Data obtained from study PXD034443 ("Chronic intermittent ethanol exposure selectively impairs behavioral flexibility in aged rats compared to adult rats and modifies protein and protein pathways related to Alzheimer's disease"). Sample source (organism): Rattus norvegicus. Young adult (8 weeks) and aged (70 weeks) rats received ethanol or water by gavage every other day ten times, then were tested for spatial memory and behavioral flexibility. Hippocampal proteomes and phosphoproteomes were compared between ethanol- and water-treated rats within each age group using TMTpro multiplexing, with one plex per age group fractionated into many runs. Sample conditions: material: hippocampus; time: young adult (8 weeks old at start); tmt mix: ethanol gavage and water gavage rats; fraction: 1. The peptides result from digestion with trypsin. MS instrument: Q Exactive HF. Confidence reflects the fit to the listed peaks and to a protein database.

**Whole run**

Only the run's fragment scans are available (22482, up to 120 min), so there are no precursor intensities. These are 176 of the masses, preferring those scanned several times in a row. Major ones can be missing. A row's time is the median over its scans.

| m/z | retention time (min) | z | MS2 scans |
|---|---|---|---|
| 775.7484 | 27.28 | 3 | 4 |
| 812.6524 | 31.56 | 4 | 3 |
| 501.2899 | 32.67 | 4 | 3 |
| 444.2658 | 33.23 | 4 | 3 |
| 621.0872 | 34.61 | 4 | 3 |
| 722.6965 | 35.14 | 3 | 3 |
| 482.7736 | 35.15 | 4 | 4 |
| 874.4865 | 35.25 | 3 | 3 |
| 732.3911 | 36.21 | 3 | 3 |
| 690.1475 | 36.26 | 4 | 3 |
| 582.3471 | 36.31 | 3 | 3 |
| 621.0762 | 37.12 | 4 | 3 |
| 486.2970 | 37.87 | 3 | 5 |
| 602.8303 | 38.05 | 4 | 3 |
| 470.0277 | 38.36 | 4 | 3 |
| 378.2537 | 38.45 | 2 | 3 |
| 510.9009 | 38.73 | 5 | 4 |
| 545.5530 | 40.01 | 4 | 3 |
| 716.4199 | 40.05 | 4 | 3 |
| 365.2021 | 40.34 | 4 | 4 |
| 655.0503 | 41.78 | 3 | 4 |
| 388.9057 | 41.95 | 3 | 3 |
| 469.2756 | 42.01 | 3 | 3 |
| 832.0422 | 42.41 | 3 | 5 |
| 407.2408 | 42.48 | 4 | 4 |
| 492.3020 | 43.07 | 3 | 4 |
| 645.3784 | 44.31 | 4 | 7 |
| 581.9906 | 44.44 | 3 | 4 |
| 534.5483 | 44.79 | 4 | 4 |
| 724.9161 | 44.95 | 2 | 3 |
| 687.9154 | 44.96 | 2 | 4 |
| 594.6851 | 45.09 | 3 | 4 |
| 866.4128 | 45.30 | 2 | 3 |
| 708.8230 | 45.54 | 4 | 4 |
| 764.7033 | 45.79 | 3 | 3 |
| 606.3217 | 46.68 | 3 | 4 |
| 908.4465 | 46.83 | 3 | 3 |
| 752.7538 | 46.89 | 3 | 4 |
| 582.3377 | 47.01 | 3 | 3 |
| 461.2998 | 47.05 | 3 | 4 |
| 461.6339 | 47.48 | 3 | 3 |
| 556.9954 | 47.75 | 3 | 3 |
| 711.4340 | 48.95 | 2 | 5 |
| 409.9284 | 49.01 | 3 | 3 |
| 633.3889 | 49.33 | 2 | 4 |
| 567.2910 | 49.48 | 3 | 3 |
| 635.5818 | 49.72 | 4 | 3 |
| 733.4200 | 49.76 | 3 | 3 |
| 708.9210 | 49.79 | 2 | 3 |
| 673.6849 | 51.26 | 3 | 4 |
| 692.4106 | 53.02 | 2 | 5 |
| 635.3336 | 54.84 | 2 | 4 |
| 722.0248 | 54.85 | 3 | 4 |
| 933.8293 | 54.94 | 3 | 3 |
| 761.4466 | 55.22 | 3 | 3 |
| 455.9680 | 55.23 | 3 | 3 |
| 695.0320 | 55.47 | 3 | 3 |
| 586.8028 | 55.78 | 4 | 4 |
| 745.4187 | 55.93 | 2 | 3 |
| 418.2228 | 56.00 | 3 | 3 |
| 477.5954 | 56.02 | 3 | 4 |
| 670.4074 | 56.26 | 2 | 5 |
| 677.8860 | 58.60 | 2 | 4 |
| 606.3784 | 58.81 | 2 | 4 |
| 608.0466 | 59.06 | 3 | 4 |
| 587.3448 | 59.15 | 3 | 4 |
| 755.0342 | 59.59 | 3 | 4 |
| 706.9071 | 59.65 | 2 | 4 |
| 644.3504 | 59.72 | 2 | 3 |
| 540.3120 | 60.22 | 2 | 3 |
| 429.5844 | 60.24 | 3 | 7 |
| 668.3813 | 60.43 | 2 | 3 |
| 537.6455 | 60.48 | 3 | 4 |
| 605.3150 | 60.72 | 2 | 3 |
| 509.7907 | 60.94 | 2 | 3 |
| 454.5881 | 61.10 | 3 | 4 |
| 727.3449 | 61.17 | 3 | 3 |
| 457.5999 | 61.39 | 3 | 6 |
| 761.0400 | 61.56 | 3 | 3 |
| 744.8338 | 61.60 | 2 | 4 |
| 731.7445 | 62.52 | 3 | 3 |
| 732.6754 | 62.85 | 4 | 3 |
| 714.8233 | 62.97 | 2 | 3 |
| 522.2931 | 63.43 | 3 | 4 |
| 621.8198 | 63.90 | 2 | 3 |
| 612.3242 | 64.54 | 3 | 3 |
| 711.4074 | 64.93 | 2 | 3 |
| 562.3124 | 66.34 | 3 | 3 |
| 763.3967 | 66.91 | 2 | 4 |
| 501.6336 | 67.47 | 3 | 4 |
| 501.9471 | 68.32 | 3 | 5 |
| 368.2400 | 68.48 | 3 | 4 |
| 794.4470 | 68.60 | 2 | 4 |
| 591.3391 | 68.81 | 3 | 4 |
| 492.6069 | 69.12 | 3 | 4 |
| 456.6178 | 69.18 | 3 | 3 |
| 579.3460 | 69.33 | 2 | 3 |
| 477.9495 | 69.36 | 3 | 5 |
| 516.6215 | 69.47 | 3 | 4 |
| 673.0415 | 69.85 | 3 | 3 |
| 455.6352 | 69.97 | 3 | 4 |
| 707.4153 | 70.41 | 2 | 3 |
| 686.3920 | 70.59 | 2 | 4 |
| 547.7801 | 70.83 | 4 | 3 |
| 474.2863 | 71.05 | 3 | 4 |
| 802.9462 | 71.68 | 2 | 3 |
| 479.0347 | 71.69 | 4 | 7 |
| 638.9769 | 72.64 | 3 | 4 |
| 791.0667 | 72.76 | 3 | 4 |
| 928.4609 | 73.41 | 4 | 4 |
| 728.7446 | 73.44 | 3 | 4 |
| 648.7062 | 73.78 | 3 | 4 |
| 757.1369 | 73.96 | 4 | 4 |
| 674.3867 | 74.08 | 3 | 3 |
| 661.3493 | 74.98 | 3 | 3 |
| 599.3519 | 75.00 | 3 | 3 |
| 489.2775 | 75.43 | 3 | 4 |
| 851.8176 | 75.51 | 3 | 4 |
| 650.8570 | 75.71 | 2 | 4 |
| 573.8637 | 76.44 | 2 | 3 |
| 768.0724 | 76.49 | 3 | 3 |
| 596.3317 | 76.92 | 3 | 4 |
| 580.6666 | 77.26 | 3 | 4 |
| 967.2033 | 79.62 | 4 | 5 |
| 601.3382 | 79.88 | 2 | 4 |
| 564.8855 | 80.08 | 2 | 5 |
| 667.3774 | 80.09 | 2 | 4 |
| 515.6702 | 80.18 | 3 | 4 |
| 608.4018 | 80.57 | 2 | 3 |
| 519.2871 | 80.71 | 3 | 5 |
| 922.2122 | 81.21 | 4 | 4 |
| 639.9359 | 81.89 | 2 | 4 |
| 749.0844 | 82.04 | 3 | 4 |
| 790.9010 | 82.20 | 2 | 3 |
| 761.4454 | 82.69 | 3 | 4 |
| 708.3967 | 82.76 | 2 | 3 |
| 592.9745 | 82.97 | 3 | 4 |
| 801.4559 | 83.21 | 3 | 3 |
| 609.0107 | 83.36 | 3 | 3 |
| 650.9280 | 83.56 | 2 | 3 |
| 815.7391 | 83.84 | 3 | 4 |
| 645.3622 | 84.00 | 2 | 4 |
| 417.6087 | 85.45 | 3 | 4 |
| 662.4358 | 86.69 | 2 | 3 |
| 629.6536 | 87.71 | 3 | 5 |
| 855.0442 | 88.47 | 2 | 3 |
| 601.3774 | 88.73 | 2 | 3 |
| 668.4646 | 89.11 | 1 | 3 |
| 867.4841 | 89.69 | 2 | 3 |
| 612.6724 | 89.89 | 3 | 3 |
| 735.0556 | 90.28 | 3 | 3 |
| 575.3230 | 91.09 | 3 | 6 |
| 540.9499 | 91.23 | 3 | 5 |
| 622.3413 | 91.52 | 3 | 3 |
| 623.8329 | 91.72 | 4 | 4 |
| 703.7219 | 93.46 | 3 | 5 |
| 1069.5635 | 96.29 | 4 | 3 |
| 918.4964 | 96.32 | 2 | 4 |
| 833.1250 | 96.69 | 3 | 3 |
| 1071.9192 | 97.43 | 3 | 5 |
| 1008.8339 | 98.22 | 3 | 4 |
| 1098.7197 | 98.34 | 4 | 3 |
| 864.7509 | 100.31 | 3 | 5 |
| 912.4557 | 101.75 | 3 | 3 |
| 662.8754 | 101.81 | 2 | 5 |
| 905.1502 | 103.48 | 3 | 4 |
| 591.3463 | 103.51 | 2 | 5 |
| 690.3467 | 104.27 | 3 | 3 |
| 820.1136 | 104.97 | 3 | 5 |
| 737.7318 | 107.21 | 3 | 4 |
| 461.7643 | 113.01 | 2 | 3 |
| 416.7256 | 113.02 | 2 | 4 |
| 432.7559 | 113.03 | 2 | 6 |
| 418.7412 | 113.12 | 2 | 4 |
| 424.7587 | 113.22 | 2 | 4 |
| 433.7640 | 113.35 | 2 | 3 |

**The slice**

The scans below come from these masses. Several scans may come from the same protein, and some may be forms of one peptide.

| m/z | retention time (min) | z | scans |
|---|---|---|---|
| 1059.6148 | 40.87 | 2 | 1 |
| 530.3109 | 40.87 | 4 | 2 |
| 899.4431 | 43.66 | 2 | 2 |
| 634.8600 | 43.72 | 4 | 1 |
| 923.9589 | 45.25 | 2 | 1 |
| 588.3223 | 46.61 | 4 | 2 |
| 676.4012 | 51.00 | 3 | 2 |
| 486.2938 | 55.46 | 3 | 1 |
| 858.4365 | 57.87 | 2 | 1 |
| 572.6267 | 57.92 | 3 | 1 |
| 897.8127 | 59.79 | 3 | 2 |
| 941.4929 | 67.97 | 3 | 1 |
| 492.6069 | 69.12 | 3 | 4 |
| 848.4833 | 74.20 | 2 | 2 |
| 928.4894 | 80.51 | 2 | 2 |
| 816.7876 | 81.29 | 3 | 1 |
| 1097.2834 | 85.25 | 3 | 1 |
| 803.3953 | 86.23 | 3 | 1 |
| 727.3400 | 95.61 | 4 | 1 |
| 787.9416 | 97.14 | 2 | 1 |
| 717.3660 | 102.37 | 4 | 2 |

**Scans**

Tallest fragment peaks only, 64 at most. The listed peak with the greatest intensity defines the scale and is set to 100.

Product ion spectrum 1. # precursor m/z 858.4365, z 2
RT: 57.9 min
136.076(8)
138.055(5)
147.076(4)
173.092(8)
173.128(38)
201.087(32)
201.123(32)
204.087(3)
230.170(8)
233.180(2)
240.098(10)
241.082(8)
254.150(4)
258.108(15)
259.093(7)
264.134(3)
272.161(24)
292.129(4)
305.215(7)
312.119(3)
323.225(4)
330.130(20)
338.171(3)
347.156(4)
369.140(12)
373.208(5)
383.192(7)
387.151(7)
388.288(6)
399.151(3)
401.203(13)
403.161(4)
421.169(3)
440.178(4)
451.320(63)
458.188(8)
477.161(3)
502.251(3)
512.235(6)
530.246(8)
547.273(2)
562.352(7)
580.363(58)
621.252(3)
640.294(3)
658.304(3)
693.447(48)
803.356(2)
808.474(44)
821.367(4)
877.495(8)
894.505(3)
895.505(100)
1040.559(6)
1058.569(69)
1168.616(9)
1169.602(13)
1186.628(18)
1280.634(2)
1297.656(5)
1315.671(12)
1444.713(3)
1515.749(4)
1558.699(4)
Peptide call: SIAEEQYSDLEK(tmtpro) - 99%
Marked peaks:
- 136.076: imm Y
- 173.092: internal-AE-28
- 173.128: a2
- 201.087: internal-AE
- 201.123: b2
- 240.098: internal-EQ-18
- 241.082: internal-EE-18
- 254.150: b3-18
- 258.108: internal-EQ
- 259.093: internal-EE
- 264.134: internal-QY-28
- 272.161: b3
- 292.129: internal-QY
- 305.215: cleaved tag
- 312.119: internal-AEE-18
- 330.130: internal-AEE
- 369.140: internal-EEQ-18
- 373.208: a4
- 383.192: b4-18
- 387.151: internal-EEQ
- 401.203: b4
- 403.161: internal-EQY-18
- 421.169: internal-EQY
- 451.320: y1
- 458.188: internal-AEEQ
- 502.251: a5
- 512.235: b5-18
- 530.246: b5
- 562.352: y2-18
- 580.363: y2
- 640.294: b6-18
- 658.304: b6
- 693.447: y3
- 803.356: b7-18
- 808.474: y4
- 821.367: b7
- 877.495: y5-18
- 895.505: y5
- 1040.559: y6-18
- 1058.569: y6
- 1168.616: y7-18
- 1169.602: y7-17
- 1186.628: y7
- 1297.656: y8-18
- 1315.671: y8
- 1444.713: y9
- 1515.749: y10

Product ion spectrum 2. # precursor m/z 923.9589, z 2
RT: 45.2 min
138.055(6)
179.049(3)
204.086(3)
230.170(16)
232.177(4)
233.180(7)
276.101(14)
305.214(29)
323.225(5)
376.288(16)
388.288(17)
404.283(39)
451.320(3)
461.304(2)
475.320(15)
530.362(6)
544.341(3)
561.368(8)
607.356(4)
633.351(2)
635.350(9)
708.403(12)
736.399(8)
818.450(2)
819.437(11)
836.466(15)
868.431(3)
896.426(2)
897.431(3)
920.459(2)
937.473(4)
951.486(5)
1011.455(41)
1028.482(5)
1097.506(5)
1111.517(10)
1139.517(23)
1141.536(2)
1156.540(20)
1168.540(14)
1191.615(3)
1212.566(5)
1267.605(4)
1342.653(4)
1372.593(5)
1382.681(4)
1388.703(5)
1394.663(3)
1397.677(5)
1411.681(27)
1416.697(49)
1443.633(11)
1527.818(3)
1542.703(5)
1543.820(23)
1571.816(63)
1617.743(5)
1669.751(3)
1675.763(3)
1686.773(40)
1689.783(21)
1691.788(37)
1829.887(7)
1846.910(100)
Peptide call: (tmtpro)-VAC(cam)TC(cam)DQK(tmtpro)PC(cam) - 99%
Marked peaks:
- 179.049: y1
- 276.101: y2
- 305.214: cleaved tag
- 376.288: a1
- 404.283: b1
- 475.320: b2
- 607.356: a3
- 635.350: b3
- 708.403: y3
- 736.399: b4
- 818.450: y4-18
- 819.437: y4-17
- 836.466: y4
- 868.431: a5
- 896.426: b5
- 897.431: b5 13C
- 951.486: y5
- 1011.455: b6
- 1111.517: y6
- 1139.517: b7
- 1212.566: y7
- 1372.593: y8
- 1443.633: y9
- 1543.820: a8
- 1571.816: b8
- 1846.910: prec

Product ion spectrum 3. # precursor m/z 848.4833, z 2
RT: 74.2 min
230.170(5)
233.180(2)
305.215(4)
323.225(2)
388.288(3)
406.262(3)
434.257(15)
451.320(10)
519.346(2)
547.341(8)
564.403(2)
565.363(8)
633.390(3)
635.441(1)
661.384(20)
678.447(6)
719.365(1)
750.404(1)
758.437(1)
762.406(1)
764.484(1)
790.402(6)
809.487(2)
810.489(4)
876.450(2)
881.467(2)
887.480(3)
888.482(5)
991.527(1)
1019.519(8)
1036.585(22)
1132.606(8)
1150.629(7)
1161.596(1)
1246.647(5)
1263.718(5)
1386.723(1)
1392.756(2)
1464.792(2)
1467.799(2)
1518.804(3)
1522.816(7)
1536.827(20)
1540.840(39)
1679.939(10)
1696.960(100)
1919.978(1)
Peptide call: (tmtpro)-EINPEMLNK(tmtpro) - 99%
Marked peaks:
- 305.215: cleaved tag
- 406.262: a1
- 434.257: b1
- 451.320: y1
- 519.346: a2
- 547.341: b2
- 565.363: y2
- 633.390: a3
- 661.384: b3
- 678.447: y3
- 758.437: b4
- 809.487: y4
- 887.480: b5
- 1132.606: y7-17

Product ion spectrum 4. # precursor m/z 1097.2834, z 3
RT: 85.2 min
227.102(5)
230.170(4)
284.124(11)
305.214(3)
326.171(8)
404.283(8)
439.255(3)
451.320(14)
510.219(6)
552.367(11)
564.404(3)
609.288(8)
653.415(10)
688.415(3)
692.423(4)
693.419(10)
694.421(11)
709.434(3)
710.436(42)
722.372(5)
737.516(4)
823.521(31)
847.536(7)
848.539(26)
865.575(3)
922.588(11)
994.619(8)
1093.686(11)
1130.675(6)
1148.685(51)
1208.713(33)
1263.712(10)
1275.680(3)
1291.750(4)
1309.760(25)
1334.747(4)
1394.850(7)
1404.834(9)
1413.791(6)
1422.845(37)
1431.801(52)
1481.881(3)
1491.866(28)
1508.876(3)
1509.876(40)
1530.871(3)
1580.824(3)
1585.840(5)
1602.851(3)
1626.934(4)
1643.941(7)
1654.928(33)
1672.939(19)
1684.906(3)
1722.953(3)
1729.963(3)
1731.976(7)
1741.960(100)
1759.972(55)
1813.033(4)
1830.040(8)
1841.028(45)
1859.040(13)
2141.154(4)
Peptide call: (tmtpro)-K(tmtpro)QEVDTLSYSVPADPEVLGTTK(tmtpro) - 99%
Marked peaks:
- 227.102: internal-PE
- 284.124: internal-PAD
- 305.214: cleaved tag
- 326.171: internal-PEV
- 439.255: internal-PEVL
- 451.320: y1
- 510.219: internal-PADPE
- 552.367: y2
- 609.288: internal-PADPEV
- 653.415: y3
- 692.423: y4-18
- 710.436: y4
- 737.516: b1
- 823.521: y5
- 865.575: b2
- 922.588: y6
- 994.619: b3
- 1093.686: b4
- 1130.675: y8-18
- 1148.685: y8
- 1208.713: b5
- 1263.712: y9
- 1291.750: b6-18
- 1309.760: b6
- 1334.747: y10
- 1394.850: a7
- 1404.834: b7-18
- 1413.791: y11-18
- 1422.845: b7
- 1431.801: y11
- 1481.881: a8
- 1491.866: b8-18
- 1509.876: b8
- 1530.871: y12
- 1654.928: b9-18
- 1672.939: b9
- 1731.976: a10
- 1741.960: b10-18
- 1759.972: b10
- 1841.028: b11-18
- 1859.040: b11

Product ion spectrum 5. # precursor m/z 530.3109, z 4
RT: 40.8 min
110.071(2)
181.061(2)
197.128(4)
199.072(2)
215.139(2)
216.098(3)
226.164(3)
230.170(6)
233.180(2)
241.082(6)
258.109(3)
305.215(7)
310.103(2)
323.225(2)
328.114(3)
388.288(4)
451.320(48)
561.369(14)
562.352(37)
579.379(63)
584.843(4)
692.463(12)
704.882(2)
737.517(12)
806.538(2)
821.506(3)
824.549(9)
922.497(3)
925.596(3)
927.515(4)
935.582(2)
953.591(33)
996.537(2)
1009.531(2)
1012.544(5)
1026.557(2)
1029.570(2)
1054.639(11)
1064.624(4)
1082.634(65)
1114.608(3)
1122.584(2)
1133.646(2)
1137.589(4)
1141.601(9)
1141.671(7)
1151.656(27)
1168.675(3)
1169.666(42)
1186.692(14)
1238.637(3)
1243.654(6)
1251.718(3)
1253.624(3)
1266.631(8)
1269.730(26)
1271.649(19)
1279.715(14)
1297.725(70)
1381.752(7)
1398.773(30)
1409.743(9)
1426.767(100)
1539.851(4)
Peptide call: (tmtpro)-K(tmtpro)SEESQEIQK(tmtpro) - 99%
Marked peaks:
- 216.098: internal-SQ
- 226.164: y1^2+
- 258.109: internal-QE
- 305.215: cleaved tag
- 451.320: y1
- 561.369: y2-18
- 562.352: y2-17
- 579.379: y2
- 692.463: y3
- 704.882: b7-18^2+
- 737.517: b1
- 806.538: b2-18
- 821.506: y4
- 824.549: b2
- 925.596: a3
- 935.582: b3-18
- 953.591: b3
- 1054.639: a4
- 1064.624: b4-18
- 1082.634: b4
- 1141.671: a5
- 1151.656: b5-18
- 1169.666: b5
- 1269.730: a6
- 1279.715: b6-18
- 1297.725: b6
- 1398.773: a7
- 1409.743: b7-17
- 1426.767: b7
- 1539.851: b8

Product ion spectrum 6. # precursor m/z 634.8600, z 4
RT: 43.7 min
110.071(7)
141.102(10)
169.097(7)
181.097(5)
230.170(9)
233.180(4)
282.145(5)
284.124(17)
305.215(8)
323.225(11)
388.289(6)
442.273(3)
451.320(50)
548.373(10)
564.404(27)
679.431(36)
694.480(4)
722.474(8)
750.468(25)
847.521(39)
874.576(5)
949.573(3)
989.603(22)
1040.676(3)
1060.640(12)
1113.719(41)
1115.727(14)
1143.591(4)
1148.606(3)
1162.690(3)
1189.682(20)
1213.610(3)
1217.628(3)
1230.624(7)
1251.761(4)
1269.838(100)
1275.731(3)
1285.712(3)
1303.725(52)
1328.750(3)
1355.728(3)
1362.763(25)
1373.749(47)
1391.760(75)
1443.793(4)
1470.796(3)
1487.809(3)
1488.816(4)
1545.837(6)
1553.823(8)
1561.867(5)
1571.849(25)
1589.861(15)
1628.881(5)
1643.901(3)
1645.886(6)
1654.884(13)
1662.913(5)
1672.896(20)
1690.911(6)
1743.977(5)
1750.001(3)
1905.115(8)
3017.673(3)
Peptide call: (tmtpro)-HK(tmtpro)DAENSPTTPAN(deam)LK(tmtpro) - 99%
Marked peaks:
- 110.071: imm H
- 141.102: internal-PA-28
- 169.097: internal-PA
- 284.124: internal-PAN(deam)
- 305.215: cleaved tag
- 442.273: b1
- 451.320: y1
- 564.404: y2
- 679.431: y3
- 750.468: y4
- 847.521: y5
- 874.576: b2
- 989.603: b3
- 1060.640: b4
- 1189.682: b5
- 1275.731: a6
- 1285.712: b6-18
- 1303.725: b6
- 1470.796: b8-17
- 1487.809: b8
- 1488.816: b8 13C

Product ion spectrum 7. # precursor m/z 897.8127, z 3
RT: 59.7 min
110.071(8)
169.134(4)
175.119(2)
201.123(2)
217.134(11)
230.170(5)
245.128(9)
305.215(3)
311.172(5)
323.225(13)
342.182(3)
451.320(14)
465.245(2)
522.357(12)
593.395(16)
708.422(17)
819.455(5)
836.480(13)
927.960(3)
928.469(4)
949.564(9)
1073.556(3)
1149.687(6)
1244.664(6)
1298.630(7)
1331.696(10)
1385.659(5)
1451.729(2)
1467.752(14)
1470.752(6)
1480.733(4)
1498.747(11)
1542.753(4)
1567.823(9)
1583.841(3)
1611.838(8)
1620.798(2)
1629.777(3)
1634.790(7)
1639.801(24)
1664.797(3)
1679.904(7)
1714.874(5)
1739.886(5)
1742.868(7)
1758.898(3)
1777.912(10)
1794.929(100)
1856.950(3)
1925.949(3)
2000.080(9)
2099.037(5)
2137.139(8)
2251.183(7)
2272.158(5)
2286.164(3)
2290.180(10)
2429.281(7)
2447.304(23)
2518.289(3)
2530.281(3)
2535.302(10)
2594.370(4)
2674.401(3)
Peptide call: (tmtpro)-PFPVNHGASSEDSLLQDAAK(tmtpro) - 99%
Marked peaks:
- 110.071: imm H
- 305.215: cleaved tag
- 311.172: internal-PVN
- 451.320: y1
- 522.357: y2
- 593.395: y3
- 708.422: y4
- 819.455: y5-17
- 836.480: y5
- 949.564: y6
- 1149.687: y8
- 1542.753: b12
- 1567.823: y12
- 1629.777: b13
- 1714.874: a14
- 1742.868: b14
- 2099.037: b17
- 2272.158: y19-18
- 2290.180: y19

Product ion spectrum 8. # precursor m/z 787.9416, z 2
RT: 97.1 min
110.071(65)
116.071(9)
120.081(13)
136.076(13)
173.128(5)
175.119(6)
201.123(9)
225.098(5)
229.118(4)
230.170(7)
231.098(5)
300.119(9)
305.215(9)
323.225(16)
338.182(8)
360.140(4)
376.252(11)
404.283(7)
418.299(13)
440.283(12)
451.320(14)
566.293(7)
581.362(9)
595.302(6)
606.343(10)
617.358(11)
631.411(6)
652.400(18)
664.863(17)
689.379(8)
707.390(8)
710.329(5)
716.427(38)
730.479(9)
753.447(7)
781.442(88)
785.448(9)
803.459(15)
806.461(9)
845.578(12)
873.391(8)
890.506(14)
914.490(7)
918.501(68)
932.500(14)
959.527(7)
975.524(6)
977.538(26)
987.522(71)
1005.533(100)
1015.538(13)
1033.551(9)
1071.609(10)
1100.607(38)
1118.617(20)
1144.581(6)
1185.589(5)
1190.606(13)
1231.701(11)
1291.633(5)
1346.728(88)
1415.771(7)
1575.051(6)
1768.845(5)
Peptide call: (tmtpro)-LYAEHSLLDLP - 99%
Marked peaks:
- 110.071: imm H
- 116.071: y1
- 136.076: imm Y
- 173.128: internal-SL-28
- 201.123: internal-SL
- 225.098: internal-HS
- 229.118: internal-LD
- 305.215: cleaved tag
- 338.182: internal-HSL
- 418.299: b1
- 581.362: b2
- 652.400: b3
- 664.863: b9-18^2+
- 753.447: a4
- 781.442: b4
- 890.506: a5
- 918.501: b5
- 977.538: a6
- 987.522: b6-18
- 1005.533: b6
- 1100.607: b7-18
- 1118.617: b7
- 1231.701: b8
- 1346.728: b9

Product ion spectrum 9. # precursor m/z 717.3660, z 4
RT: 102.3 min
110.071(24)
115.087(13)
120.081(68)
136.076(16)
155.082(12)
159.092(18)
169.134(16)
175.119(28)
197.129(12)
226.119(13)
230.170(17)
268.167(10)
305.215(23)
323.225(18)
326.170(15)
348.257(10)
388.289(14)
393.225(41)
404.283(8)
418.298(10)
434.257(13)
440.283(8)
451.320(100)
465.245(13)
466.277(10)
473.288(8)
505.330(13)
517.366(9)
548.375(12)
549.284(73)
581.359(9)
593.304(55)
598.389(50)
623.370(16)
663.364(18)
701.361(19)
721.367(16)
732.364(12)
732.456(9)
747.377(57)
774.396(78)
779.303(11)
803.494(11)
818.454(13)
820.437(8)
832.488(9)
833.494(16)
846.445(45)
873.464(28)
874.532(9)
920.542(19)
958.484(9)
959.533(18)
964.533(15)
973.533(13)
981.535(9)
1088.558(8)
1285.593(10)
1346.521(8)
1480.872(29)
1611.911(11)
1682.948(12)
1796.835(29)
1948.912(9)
Peptide call: (tmtpro)-EDPQVVDATENSNSIMSFFK(tmtpro) - 90%
Marked peaks:
- 120.081: imm F
- 305.215: cleaved tag
- 434.257: b1
- 451.320: y1
- 549.284: b2
- 581.359: y2-17
- 598.389: y2
- 774.396: b4
- 832.488: y4
- 873.464: b5

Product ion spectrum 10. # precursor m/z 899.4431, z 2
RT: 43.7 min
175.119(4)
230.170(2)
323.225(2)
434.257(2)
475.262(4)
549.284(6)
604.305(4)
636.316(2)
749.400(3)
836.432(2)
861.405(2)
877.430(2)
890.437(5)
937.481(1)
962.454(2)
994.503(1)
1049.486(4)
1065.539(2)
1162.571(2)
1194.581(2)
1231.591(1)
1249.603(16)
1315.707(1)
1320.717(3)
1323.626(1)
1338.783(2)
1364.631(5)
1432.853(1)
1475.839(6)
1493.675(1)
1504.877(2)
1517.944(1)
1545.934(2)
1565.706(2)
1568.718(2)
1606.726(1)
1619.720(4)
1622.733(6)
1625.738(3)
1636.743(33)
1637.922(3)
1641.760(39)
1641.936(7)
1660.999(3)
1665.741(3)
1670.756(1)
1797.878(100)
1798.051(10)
Peptide call: (tmtpro)-EDSLSTGAEENSVR - 99%
Marked peaks:
- 175.119: y1
- 434.257: b1
- 475.262: y4
- 549.284: b2
- 604.305: y5
- 636.316: b3
- 749.400: b4
- 836.432: b5
- 861.405: y8
- 890.437: prec-18^2+
- 937.481: b6
- 962.454: y9
- 994.503: b7
- 1049.486: y10
- 1065.539: b8
- 1162.571: y11
- 1194.581: b9
- 1231.591: y12-18
- 1249.603: y12
- 1323.626: b10
- 1364.631: y13
- 1606.726: b13-17
- 1797.878: prec

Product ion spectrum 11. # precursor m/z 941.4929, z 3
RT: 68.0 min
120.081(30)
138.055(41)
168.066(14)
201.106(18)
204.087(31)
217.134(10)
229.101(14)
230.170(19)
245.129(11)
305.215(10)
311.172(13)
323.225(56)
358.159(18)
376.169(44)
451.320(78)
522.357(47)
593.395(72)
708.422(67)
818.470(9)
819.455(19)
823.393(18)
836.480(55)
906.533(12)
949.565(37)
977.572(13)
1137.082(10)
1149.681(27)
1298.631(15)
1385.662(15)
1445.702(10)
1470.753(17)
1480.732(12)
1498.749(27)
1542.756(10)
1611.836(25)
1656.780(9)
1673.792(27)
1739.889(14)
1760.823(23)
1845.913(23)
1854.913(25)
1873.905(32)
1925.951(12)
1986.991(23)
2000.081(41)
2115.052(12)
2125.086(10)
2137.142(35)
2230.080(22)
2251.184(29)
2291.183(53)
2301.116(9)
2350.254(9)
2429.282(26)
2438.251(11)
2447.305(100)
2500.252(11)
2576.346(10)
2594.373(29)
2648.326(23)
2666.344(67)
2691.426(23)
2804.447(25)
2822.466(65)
Relative to scan 7, this peptide measures about 131.04 Da heavier. The peaks in common include that scan's y1, y2, y3, y4, y5, y6 and y8. Shifted by that mass: scan 7's b12 to 1673.792 (b13 here), b13 to 1760.823 (b14 here), b14 to 1873.905 (b15 here), b17 to 2230.080 (b18 here).
Peptide call: (tmtpro)-MPFPVNHGASSEDSLLQDAAK(tmtpro) - 90%
Marked peaks:
- 120.081: imm F
- 305.215: cleaved tag
- 311.172: internal-PVN
- 451.320: y1
- 522.357: y2
- 593.395: y3
- 708.422: y4
- 818.470: y5-18
- 819.455: y5-17
- 836.480: y5
- 949.565: y6
- 1137.082: y19-17^2+
- 1149.681: y8
- 1656.780: b13-17
- 1673.792: b13
- 1760.823: b14
- 1845.913: a15
- 1873.905: b15
- 1986.991: b16
- 2115.052: b17
- 2125.086: y18-18
- 2230.080: b18
- 2301.116: b19
- 2822.466: prec

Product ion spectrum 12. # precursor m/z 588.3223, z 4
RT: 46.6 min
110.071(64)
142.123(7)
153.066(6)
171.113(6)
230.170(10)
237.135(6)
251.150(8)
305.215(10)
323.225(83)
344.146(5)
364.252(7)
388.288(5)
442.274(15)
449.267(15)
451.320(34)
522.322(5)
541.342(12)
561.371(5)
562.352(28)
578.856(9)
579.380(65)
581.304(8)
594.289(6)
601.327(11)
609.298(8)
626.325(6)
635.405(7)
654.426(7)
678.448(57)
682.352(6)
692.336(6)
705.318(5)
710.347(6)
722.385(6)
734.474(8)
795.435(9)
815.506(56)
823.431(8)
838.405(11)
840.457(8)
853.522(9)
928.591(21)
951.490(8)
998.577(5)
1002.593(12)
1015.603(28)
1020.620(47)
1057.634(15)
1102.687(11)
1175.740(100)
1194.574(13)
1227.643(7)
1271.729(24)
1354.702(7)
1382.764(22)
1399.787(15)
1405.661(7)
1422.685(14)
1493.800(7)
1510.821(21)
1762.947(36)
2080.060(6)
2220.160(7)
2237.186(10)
Peptide call: (tmtpro)-IGSC(cam)TQQDVELHVQK(tmtpro) - 99%
Marked peaks:
- 110.071: imm H
- 237.135: internal-HV
- 251.150: internal-LH
- 305.215: cleaved tag
- 344.146: internal-DVE
- 451.320: y1
- 561.371: y2-18
- 562.352: b3
- 578.856: y7^2+
- 579.380: y2
- 678.448: y3
- 722.385: b4
- 795.435: a5
- 815.506: y4
- 823.431: b5
- 928.591: y5
- 951.490: b6
- 1057.634: y6
- 1194.574: b8
- 1271.729: y8
- 1382.764: y9-17
- 1399.787: y9
- 1405.661: b10-17
- 1422.685: b10
- 1510.821: y10-17

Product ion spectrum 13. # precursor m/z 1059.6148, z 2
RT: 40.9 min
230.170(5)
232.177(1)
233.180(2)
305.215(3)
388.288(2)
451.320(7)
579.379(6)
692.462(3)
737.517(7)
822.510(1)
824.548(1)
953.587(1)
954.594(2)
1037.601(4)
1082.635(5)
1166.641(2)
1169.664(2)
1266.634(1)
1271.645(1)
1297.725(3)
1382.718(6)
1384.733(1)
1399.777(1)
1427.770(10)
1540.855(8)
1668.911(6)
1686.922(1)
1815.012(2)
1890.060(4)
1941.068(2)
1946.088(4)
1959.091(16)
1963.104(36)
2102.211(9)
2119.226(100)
The same neutral mass as scan 5, at another charge and at about the same time. Shared peaks include that scan's b2, b3, b4, b5, b6, y1, y2 and y3.
Peptide call: (tmtpro)-K(tmtpro)SEESQEIQK(tmtpro) - 90%
Marked peaks:
- 305.215: cleaved tag
- 451.320: y1
- 579.379: y2
- 692.462: y3
- 737.517: b1
- 824.548: b2
- 953.587: b3
- 1082.635: b4
- 1169.664: b5
- 1297.725: b6

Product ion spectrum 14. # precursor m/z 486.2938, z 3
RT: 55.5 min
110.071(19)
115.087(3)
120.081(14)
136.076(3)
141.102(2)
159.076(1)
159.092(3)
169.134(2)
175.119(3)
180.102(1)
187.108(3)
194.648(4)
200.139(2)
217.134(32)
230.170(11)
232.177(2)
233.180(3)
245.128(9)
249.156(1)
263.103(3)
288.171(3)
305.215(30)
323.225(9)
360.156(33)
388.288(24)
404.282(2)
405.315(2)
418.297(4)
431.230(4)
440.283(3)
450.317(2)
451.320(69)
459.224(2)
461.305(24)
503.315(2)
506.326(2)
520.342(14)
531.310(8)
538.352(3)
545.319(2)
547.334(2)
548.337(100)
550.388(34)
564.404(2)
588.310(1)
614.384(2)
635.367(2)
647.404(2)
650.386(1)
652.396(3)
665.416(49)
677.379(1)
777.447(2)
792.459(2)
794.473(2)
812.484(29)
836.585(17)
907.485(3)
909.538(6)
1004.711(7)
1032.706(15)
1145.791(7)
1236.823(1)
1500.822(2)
Peptide call: DK(tmtpro)PFDVK(tmtpro) - 99%
Marked peaks:
- 120.081: imm F
- 217.134: internal-PF-28
- 245.128: internal-PF
- 263.103: internal-FD
- 305.215: cleaved tag
- 360.156: internal-PFD
- 451.320: y1
- 459.224: internal-PFDV
- 520.342: a2
- 531.310: b2-17
- 548.337: b2
- 550.388: y2
- 647.404: y3-18
- 665.416: y3
- 792.459: b4
- 794.473: y4-18
- 812.484: y4
- 907.485: b5
- 909.538: y5

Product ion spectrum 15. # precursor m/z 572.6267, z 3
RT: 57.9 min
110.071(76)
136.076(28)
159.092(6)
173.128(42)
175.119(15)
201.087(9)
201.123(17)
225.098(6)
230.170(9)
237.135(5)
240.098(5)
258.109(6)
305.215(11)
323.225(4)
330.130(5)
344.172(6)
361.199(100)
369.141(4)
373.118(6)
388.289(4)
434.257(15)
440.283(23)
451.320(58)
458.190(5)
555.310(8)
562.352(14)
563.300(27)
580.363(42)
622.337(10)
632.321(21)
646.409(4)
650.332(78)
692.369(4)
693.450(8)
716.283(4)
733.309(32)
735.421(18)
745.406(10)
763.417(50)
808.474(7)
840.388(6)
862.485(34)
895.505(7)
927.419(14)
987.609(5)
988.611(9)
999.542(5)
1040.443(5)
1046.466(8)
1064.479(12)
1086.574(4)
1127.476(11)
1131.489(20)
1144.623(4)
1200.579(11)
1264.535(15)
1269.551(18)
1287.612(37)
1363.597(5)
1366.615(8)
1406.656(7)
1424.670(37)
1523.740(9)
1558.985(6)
The same neutral mass as scan 1, in a different charge state and at about the same time. The peaks in common include that scan's b2, y1, y2, y3, y4 and y5.
Peptide call: SIAEEQYSDLEK(tmtpro) - 99%
Marked peaks:
- 136.076: imm Y
- 173.128: a2
- 201.123: b2
- 305.215: cleaved tag
- 330.130: internal-AEE
- 451.320: y1
- 458.190: internal-AEEQ
- 562.352: y2-18
- 580.363: y2
- 693.450: y3
- 808.474: y4
- 895.505: y5

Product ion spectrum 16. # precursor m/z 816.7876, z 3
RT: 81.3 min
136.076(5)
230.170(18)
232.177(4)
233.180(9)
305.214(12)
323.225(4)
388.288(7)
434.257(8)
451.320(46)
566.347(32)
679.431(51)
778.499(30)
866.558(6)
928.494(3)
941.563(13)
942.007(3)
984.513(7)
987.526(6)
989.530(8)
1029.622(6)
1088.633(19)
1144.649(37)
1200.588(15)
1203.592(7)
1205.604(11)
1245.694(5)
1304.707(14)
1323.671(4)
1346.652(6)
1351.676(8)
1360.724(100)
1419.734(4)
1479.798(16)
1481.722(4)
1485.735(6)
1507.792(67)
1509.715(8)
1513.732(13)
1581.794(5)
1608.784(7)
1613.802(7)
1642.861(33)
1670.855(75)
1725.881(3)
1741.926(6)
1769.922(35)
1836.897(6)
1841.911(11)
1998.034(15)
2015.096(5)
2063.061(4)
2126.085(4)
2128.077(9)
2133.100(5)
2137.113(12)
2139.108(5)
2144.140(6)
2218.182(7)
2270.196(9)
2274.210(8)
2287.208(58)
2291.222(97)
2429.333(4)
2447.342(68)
Peptide call: (tmtpro)-EK(tmtpro)YDTDFYVLDK(tmtpro) - 99%
Marked peaks:
- 136.076: imm Y
- 305.214: cleaved tag
- 434.257: b1
- 451.320: y1
- 566.347: y2
- 679.431: y3
- 778.499: y4
- 866.558: b2
- 941.563: y5
- 942.007: b10^2+
- 1029.622: b3
- 1088.633: y6
- 1144.649: b4
- 1245.694: b5
- 1304.707: y8
- 1360.724: b6
- 1419.734: y9
- 1479.798: a7
- 1507.792: b7
- 1642.861: a8
- 1670.855: b8
- 1741.926: a9
- 1769.922: b9
- 1998.034: b11
- 2015.096: y11

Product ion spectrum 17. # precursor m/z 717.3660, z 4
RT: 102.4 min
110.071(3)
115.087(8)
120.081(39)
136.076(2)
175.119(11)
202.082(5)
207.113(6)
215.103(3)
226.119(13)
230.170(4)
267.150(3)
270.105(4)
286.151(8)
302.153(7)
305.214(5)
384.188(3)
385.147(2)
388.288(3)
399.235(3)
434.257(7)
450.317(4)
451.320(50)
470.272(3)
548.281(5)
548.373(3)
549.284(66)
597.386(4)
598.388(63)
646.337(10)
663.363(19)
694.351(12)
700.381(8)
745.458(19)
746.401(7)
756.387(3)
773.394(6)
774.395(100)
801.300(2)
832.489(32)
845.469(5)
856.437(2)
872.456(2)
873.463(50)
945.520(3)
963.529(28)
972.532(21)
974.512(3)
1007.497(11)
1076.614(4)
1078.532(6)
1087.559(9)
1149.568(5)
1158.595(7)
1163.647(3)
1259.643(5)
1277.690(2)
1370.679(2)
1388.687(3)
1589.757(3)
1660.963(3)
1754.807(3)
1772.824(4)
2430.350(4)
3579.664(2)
The same precursor as scan 9 and at about the same time. Recurring here: scan 9's b1, b2, b4, b5, y1, y2 and y4.
Peptide call: (tmtpro)-EDPQVVDATENSNSIMSFFK(tmtpro) - 99%
Marked peaks:
- 120.081: imm F
- 202.082: internal-NS
- 215.103: internal-VD
- 226.119: internal-PQ
- 305.214: cleaved tag
- 434.257: b1
- 451.320: y1
- 549.284: b2
- 598.388: y2
- 646.337: b3
- 745.458: y3
- 746.401: a4
- 756.387: b4-18
- 774.395: b4
- 832.489: y4
- 845.469: a5
- 856.437: b5-17
- 873.463: b5
- 945.520: y5-18
- 963.529: y5
- 972.532: b6
- 1076.614: y6
- 1087.559: b7
- 1158.595: b8
- 1163.647: y7
- 1259.643: b9
- 1277.690: y8
- 1370.679: b10-18
- 1388.687: b10
- 1589.757: b12
- 1772.824: b14-18

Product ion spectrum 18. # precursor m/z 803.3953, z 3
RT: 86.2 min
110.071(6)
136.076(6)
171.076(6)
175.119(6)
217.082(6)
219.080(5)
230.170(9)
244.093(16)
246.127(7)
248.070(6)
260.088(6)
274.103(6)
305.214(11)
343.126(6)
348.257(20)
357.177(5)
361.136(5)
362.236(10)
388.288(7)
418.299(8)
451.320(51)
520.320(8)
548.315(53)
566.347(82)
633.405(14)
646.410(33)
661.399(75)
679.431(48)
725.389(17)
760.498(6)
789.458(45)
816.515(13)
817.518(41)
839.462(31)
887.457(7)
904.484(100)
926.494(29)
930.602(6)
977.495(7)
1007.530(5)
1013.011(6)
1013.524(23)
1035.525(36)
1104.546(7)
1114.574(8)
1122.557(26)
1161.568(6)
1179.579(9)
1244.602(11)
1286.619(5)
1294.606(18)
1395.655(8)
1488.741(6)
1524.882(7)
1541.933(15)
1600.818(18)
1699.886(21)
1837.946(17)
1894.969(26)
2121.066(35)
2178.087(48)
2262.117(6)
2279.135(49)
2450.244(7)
Peptide call: (tmtpro)-GWIQDMSGDTSSC(cam)LDK(tmtpro) - 99%
Marked peaks:
- 217.082: internal-DT
- 219.080: internal-MS
- 244.093: internal-QD
- 248.070: internal-SC(cam)
- 260.088: internal-SGD
- 274.103: internal-GDT
- 305.214: cleaved tag
- 357.177: internal-IQD
- 361.136: internal-SGDT
- 362.236: b1
- 451.320: y1
- 520.320: a2
- 548.315: b2
- 566.347: y2
- 633.405: a3
- 661.399: b3
- 679.431: y3
- 789.458: b4
- 839.462: y4
- 887.457: b5-17
- 904.484: b5
- 926.494: y5
- 1007.530: a6
- 1013.524: y6
- 1035.525: b6
- 1104.546: b7-18
- 1114.574: y7
- 1122.557: b7
- 1161.568: b8-18
- 1179.579: b8
- 1286.619: y9
- 1294.606: b9
- 1395.655: b10

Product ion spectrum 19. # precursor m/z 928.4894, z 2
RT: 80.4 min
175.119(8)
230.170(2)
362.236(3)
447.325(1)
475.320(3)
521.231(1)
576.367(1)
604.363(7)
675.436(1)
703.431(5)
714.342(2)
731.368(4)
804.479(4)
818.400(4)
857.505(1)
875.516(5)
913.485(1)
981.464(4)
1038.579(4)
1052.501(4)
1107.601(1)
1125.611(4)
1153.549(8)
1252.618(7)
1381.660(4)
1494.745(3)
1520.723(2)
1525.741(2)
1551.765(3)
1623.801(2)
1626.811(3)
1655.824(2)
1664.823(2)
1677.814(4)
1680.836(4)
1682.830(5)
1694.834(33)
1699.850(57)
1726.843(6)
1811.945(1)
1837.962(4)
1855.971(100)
Peptide call: (tmtpro)-GLEVTAYSPLGSSDR - 99%
Marked peaks:
- 175.119: y1
- 362.236: b1
- 447.325: a2
- 475.320: b2
- 521.231: y5
- 576.367: a3
- 604.363: b3
- 675.436: a4
- 703.431: b4
- 714.342: y7-17
- 731.368: y7
- 804.479: b5
- 818.400: y8
- 857.505: b6-18
- 875.516: b6
- 981.464: y9
- 1038.579: b7
- 1052.501: y10
- 1107.601: b8-18
- 1125.611: b8
- 1153.549: y11
- 1252.618: y12
- 1381.660: y13
- 1494.745: y14
- 1855.971: prec

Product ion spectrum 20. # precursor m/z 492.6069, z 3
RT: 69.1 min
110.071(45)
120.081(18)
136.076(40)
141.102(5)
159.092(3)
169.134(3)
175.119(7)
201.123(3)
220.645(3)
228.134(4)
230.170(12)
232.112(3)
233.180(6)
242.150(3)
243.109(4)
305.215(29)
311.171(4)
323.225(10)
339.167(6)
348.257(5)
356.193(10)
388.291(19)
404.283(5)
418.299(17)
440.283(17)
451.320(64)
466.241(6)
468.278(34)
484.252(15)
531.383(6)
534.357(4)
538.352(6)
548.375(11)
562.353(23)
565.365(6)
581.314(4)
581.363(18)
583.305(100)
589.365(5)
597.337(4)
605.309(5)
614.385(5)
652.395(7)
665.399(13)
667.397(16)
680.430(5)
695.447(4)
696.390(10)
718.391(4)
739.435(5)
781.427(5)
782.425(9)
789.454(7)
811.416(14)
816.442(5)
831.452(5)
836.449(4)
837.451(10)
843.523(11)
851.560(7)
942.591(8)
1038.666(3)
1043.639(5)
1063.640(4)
Peptide call: (tmtpro)-YDIDMT(-h2o)K(tmtpro) - 90%
Marked peaks:
- 136.076: imm Y
- 305.215: cleaved tag
- 440.283: a1
- 451.320: y1
- 468.278: b1
- 534.357: y2
- 583.305: b2
- 665.399: y3
- 696.390: b3
- 811.416: b4

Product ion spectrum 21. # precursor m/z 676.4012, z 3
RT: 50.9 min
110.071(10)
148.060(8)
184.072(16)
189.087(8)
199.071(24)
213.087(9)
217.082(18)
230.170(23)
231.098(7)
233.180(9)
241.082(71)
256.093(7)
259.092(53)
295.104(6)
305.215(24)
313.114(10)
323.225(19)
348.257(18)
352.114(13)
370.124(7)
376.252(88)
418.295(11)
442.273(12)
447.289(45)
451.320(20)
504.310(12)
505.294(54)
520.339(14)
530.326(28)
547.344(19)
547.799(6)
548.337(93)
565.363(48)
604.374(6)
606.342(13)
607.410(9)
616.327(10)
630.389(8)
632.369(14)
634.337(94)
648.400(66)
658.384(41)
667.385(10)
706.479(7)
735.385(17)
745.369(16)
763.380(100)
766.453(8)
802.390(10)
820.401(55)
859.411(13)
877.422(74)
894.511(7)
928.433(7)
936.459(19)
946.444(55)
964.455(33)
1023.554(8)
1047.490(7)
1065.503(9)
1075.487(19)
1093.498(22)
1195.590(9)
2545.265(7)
Peptide call: (tmtpro)-HPQVQEAQVVGVK(tmtpro) - 90%
Marked peaks:
- 110.071: imm H
- 305.215: cleaved tag
- 442.273: b1
- 451.320: y1
- 547.799: b7^2+
- 607.410: y3
- 667.385: b3
- 706.479: y4
- 766.453: b4
- 894.511: b5
- 1023.554: b6

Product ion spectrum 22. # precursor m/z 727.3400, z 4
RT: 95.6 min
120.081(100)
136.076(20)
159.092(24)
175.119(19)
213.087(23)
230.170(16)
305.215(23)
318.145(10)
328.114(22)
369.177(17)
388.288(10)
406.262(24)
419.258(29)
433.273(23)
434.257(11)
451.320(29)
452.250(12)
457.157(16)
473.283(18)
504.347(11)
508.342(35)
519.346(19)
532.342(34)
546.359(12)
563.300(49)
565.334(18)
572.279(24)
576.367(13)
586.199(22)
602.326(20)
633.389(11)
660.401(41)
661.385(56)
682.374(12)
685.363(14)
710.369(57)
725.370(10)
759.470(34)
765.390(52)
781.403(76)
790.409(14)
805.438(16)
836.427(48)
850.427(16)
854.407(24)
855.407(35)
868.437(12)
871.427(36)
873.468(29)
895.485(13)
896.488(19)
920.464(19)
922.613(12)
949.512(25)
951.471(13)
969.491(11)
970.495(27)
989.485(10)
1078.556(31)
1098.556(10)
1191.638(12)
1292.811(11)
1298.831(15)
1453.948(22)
Peptide call: (tmtpro)-EEFASTC(cam)PDDEEIELAYEQVAR isolated at M+1 - 99%
Marked peaks:
- 120.081: imm F
- 136.076: imm Y
- 175.119: y1
- 213.087: internal-PD
- 305.215: cleaved tag
- 328.114: internal-PDD
- 406.262: a1
- 434.257: b1
- 457.157: internal-PDDE
- 473.283: y4
- 563.300: b2
- 586.199: internal-PDDEE
- 602.326: y5
- 682.374: a3
- 710.369: b3
- 725.370: y12^2+
- 765.390: y6
- 781.403: b4
- 836.427: y7
- 850.427: b5-18
- 868.437: b5
- 949.512: y8
- 951.471: b6-18
- 969.491: b6
- 970.495: b6 13C
- 1078.556: y9
- 1191.638: y10

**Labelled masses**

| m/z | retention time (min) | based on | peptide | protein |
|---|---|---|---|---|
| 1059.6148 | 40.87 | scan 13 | (tmtpro)-K(tmtpro)SEESQEIQK(tmtpro) | Rock2 |
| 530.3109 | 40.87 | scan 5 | (tmtpro)-K(tmtpro)SEESQEIQK(tmtpro) | Rock2 |
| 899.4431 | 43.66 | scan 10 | (tmtpro)-EDSLSTGAEENSVR | a variant or close relative of Bcas1 |
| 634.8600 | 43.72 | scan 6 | (tmtpro)-HK(tmtpro)DAENSPTTPAN(deam)LK(tmtpro) | a variant or close relative of Bcas1 |
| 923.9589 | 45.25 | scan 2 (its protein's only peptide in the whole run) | (tmtpro)-VAC(cam)TC(cam)DQK(tmtpro)PC(cam) | Gad2 (rests on one peptide) |
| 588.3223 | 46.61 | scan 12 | (tmtpro)-IGSC(cam)TQQDVELHVQK(tmtpro) | Dars1 |
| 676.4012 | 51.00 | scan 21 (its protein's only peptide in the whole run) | (tmtpro)-HPQVQEAQVVGVK(tmtpro) | Acsf2 (rests on one peptide) |
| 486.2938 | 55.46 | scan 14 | DK(tmtpro)PFDVK(tmtpro) | Sema4d |
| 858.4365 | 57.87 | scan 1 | SIAEEQYSDLEK(tmtpro) | Rock2 |
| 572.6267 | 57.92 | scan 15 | SIAEEQYSDLEK(tmtpro) | Rock2 |
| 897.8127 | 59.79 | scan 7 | (tmtpro)-PFPVNHGASSEDSLLQDAAK(tmtpro) | Uchl1 |
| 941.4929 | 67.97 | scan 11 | (tmtpro)-MPFPVNHGASSEDSLLQDAAK(tmtpro) | Uchl1 |
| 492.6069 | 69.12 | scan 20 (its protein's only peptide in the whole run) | (tmtpro)-YDIDMT(-h2o)K(tmtpro) | Ndufs8 (rests on one peptide) |
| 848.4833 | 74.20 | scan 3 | (tmtpro)-EINPEMLNK(tmtpro) | Uchl1 |
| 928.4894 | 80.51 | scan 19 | (tmtpro)-GLEVTAYSPLGSSDR | Akr1a1 |
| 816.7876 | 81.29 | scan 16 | (tmtpro)-EK(tmtpro)YDTDFYVLDK(tmtpro) | Dars1 |
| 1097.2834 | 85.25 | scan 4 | (tmtpro)-K(tmtpro)QEVDTLSYSVPADPEVLGTTK(tmtpro) | Bcas1 |
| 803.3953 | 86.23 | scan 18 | (tmtpro)-GWIQDMSGDTSSC(cam)LDK(tmtpro) | Sema4d |
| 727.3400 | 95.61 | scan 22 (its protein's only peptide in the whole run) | (tmtpro)-EEFASTC(cam)PDDEEIELAYEQVAR isolated at M+1 | Clic1 (rests on one peptide) |
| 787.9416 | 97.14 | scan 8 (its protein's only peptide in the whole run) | (tmtpro)-LYAEHSLLDLP | Cptp (rests on one peptide) |
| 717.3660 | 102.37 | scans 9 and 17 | (tmtpro)-EDPQVVDATENSNSIMSFFK(tmtpro) | Bcas1 |

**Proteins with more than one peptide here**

- Scans 1, 5, 13 and 15: 2 peptides of Rho-associated protein kinase 2 (Rock2, Q62868). These scans cover residues 438-447 and 930-941 of its 1388 residues.
- Scans 3, 7 and 11: 3 peptides of Ubiquitin carboxyl-terminal hydrolase isozyme L1 (Uchl1, Q00981). These scans cover residues 7-15 and 179-199 of its 223 residues.
- Scans 4, 6, 9, 10 and 17: 4 peptides of Breast carcinoma-amplified sequence 1 homolog (Bcas1, Q3ZB98) or of its close relatives.
- Scans 12 and 16: 2 peptides of Aspartate--tRNA ligase, cytoplasmic (Dars1, P15178). These scans cover residues 127-141 and 382-393 of its 501 residues.
- Scans 14 and 18: 2 peptides of Semaphorin-4D (Sema4d, A0A8I6G5Q1). These scans cover residues 541-556 and 843-849 of its 862 residues.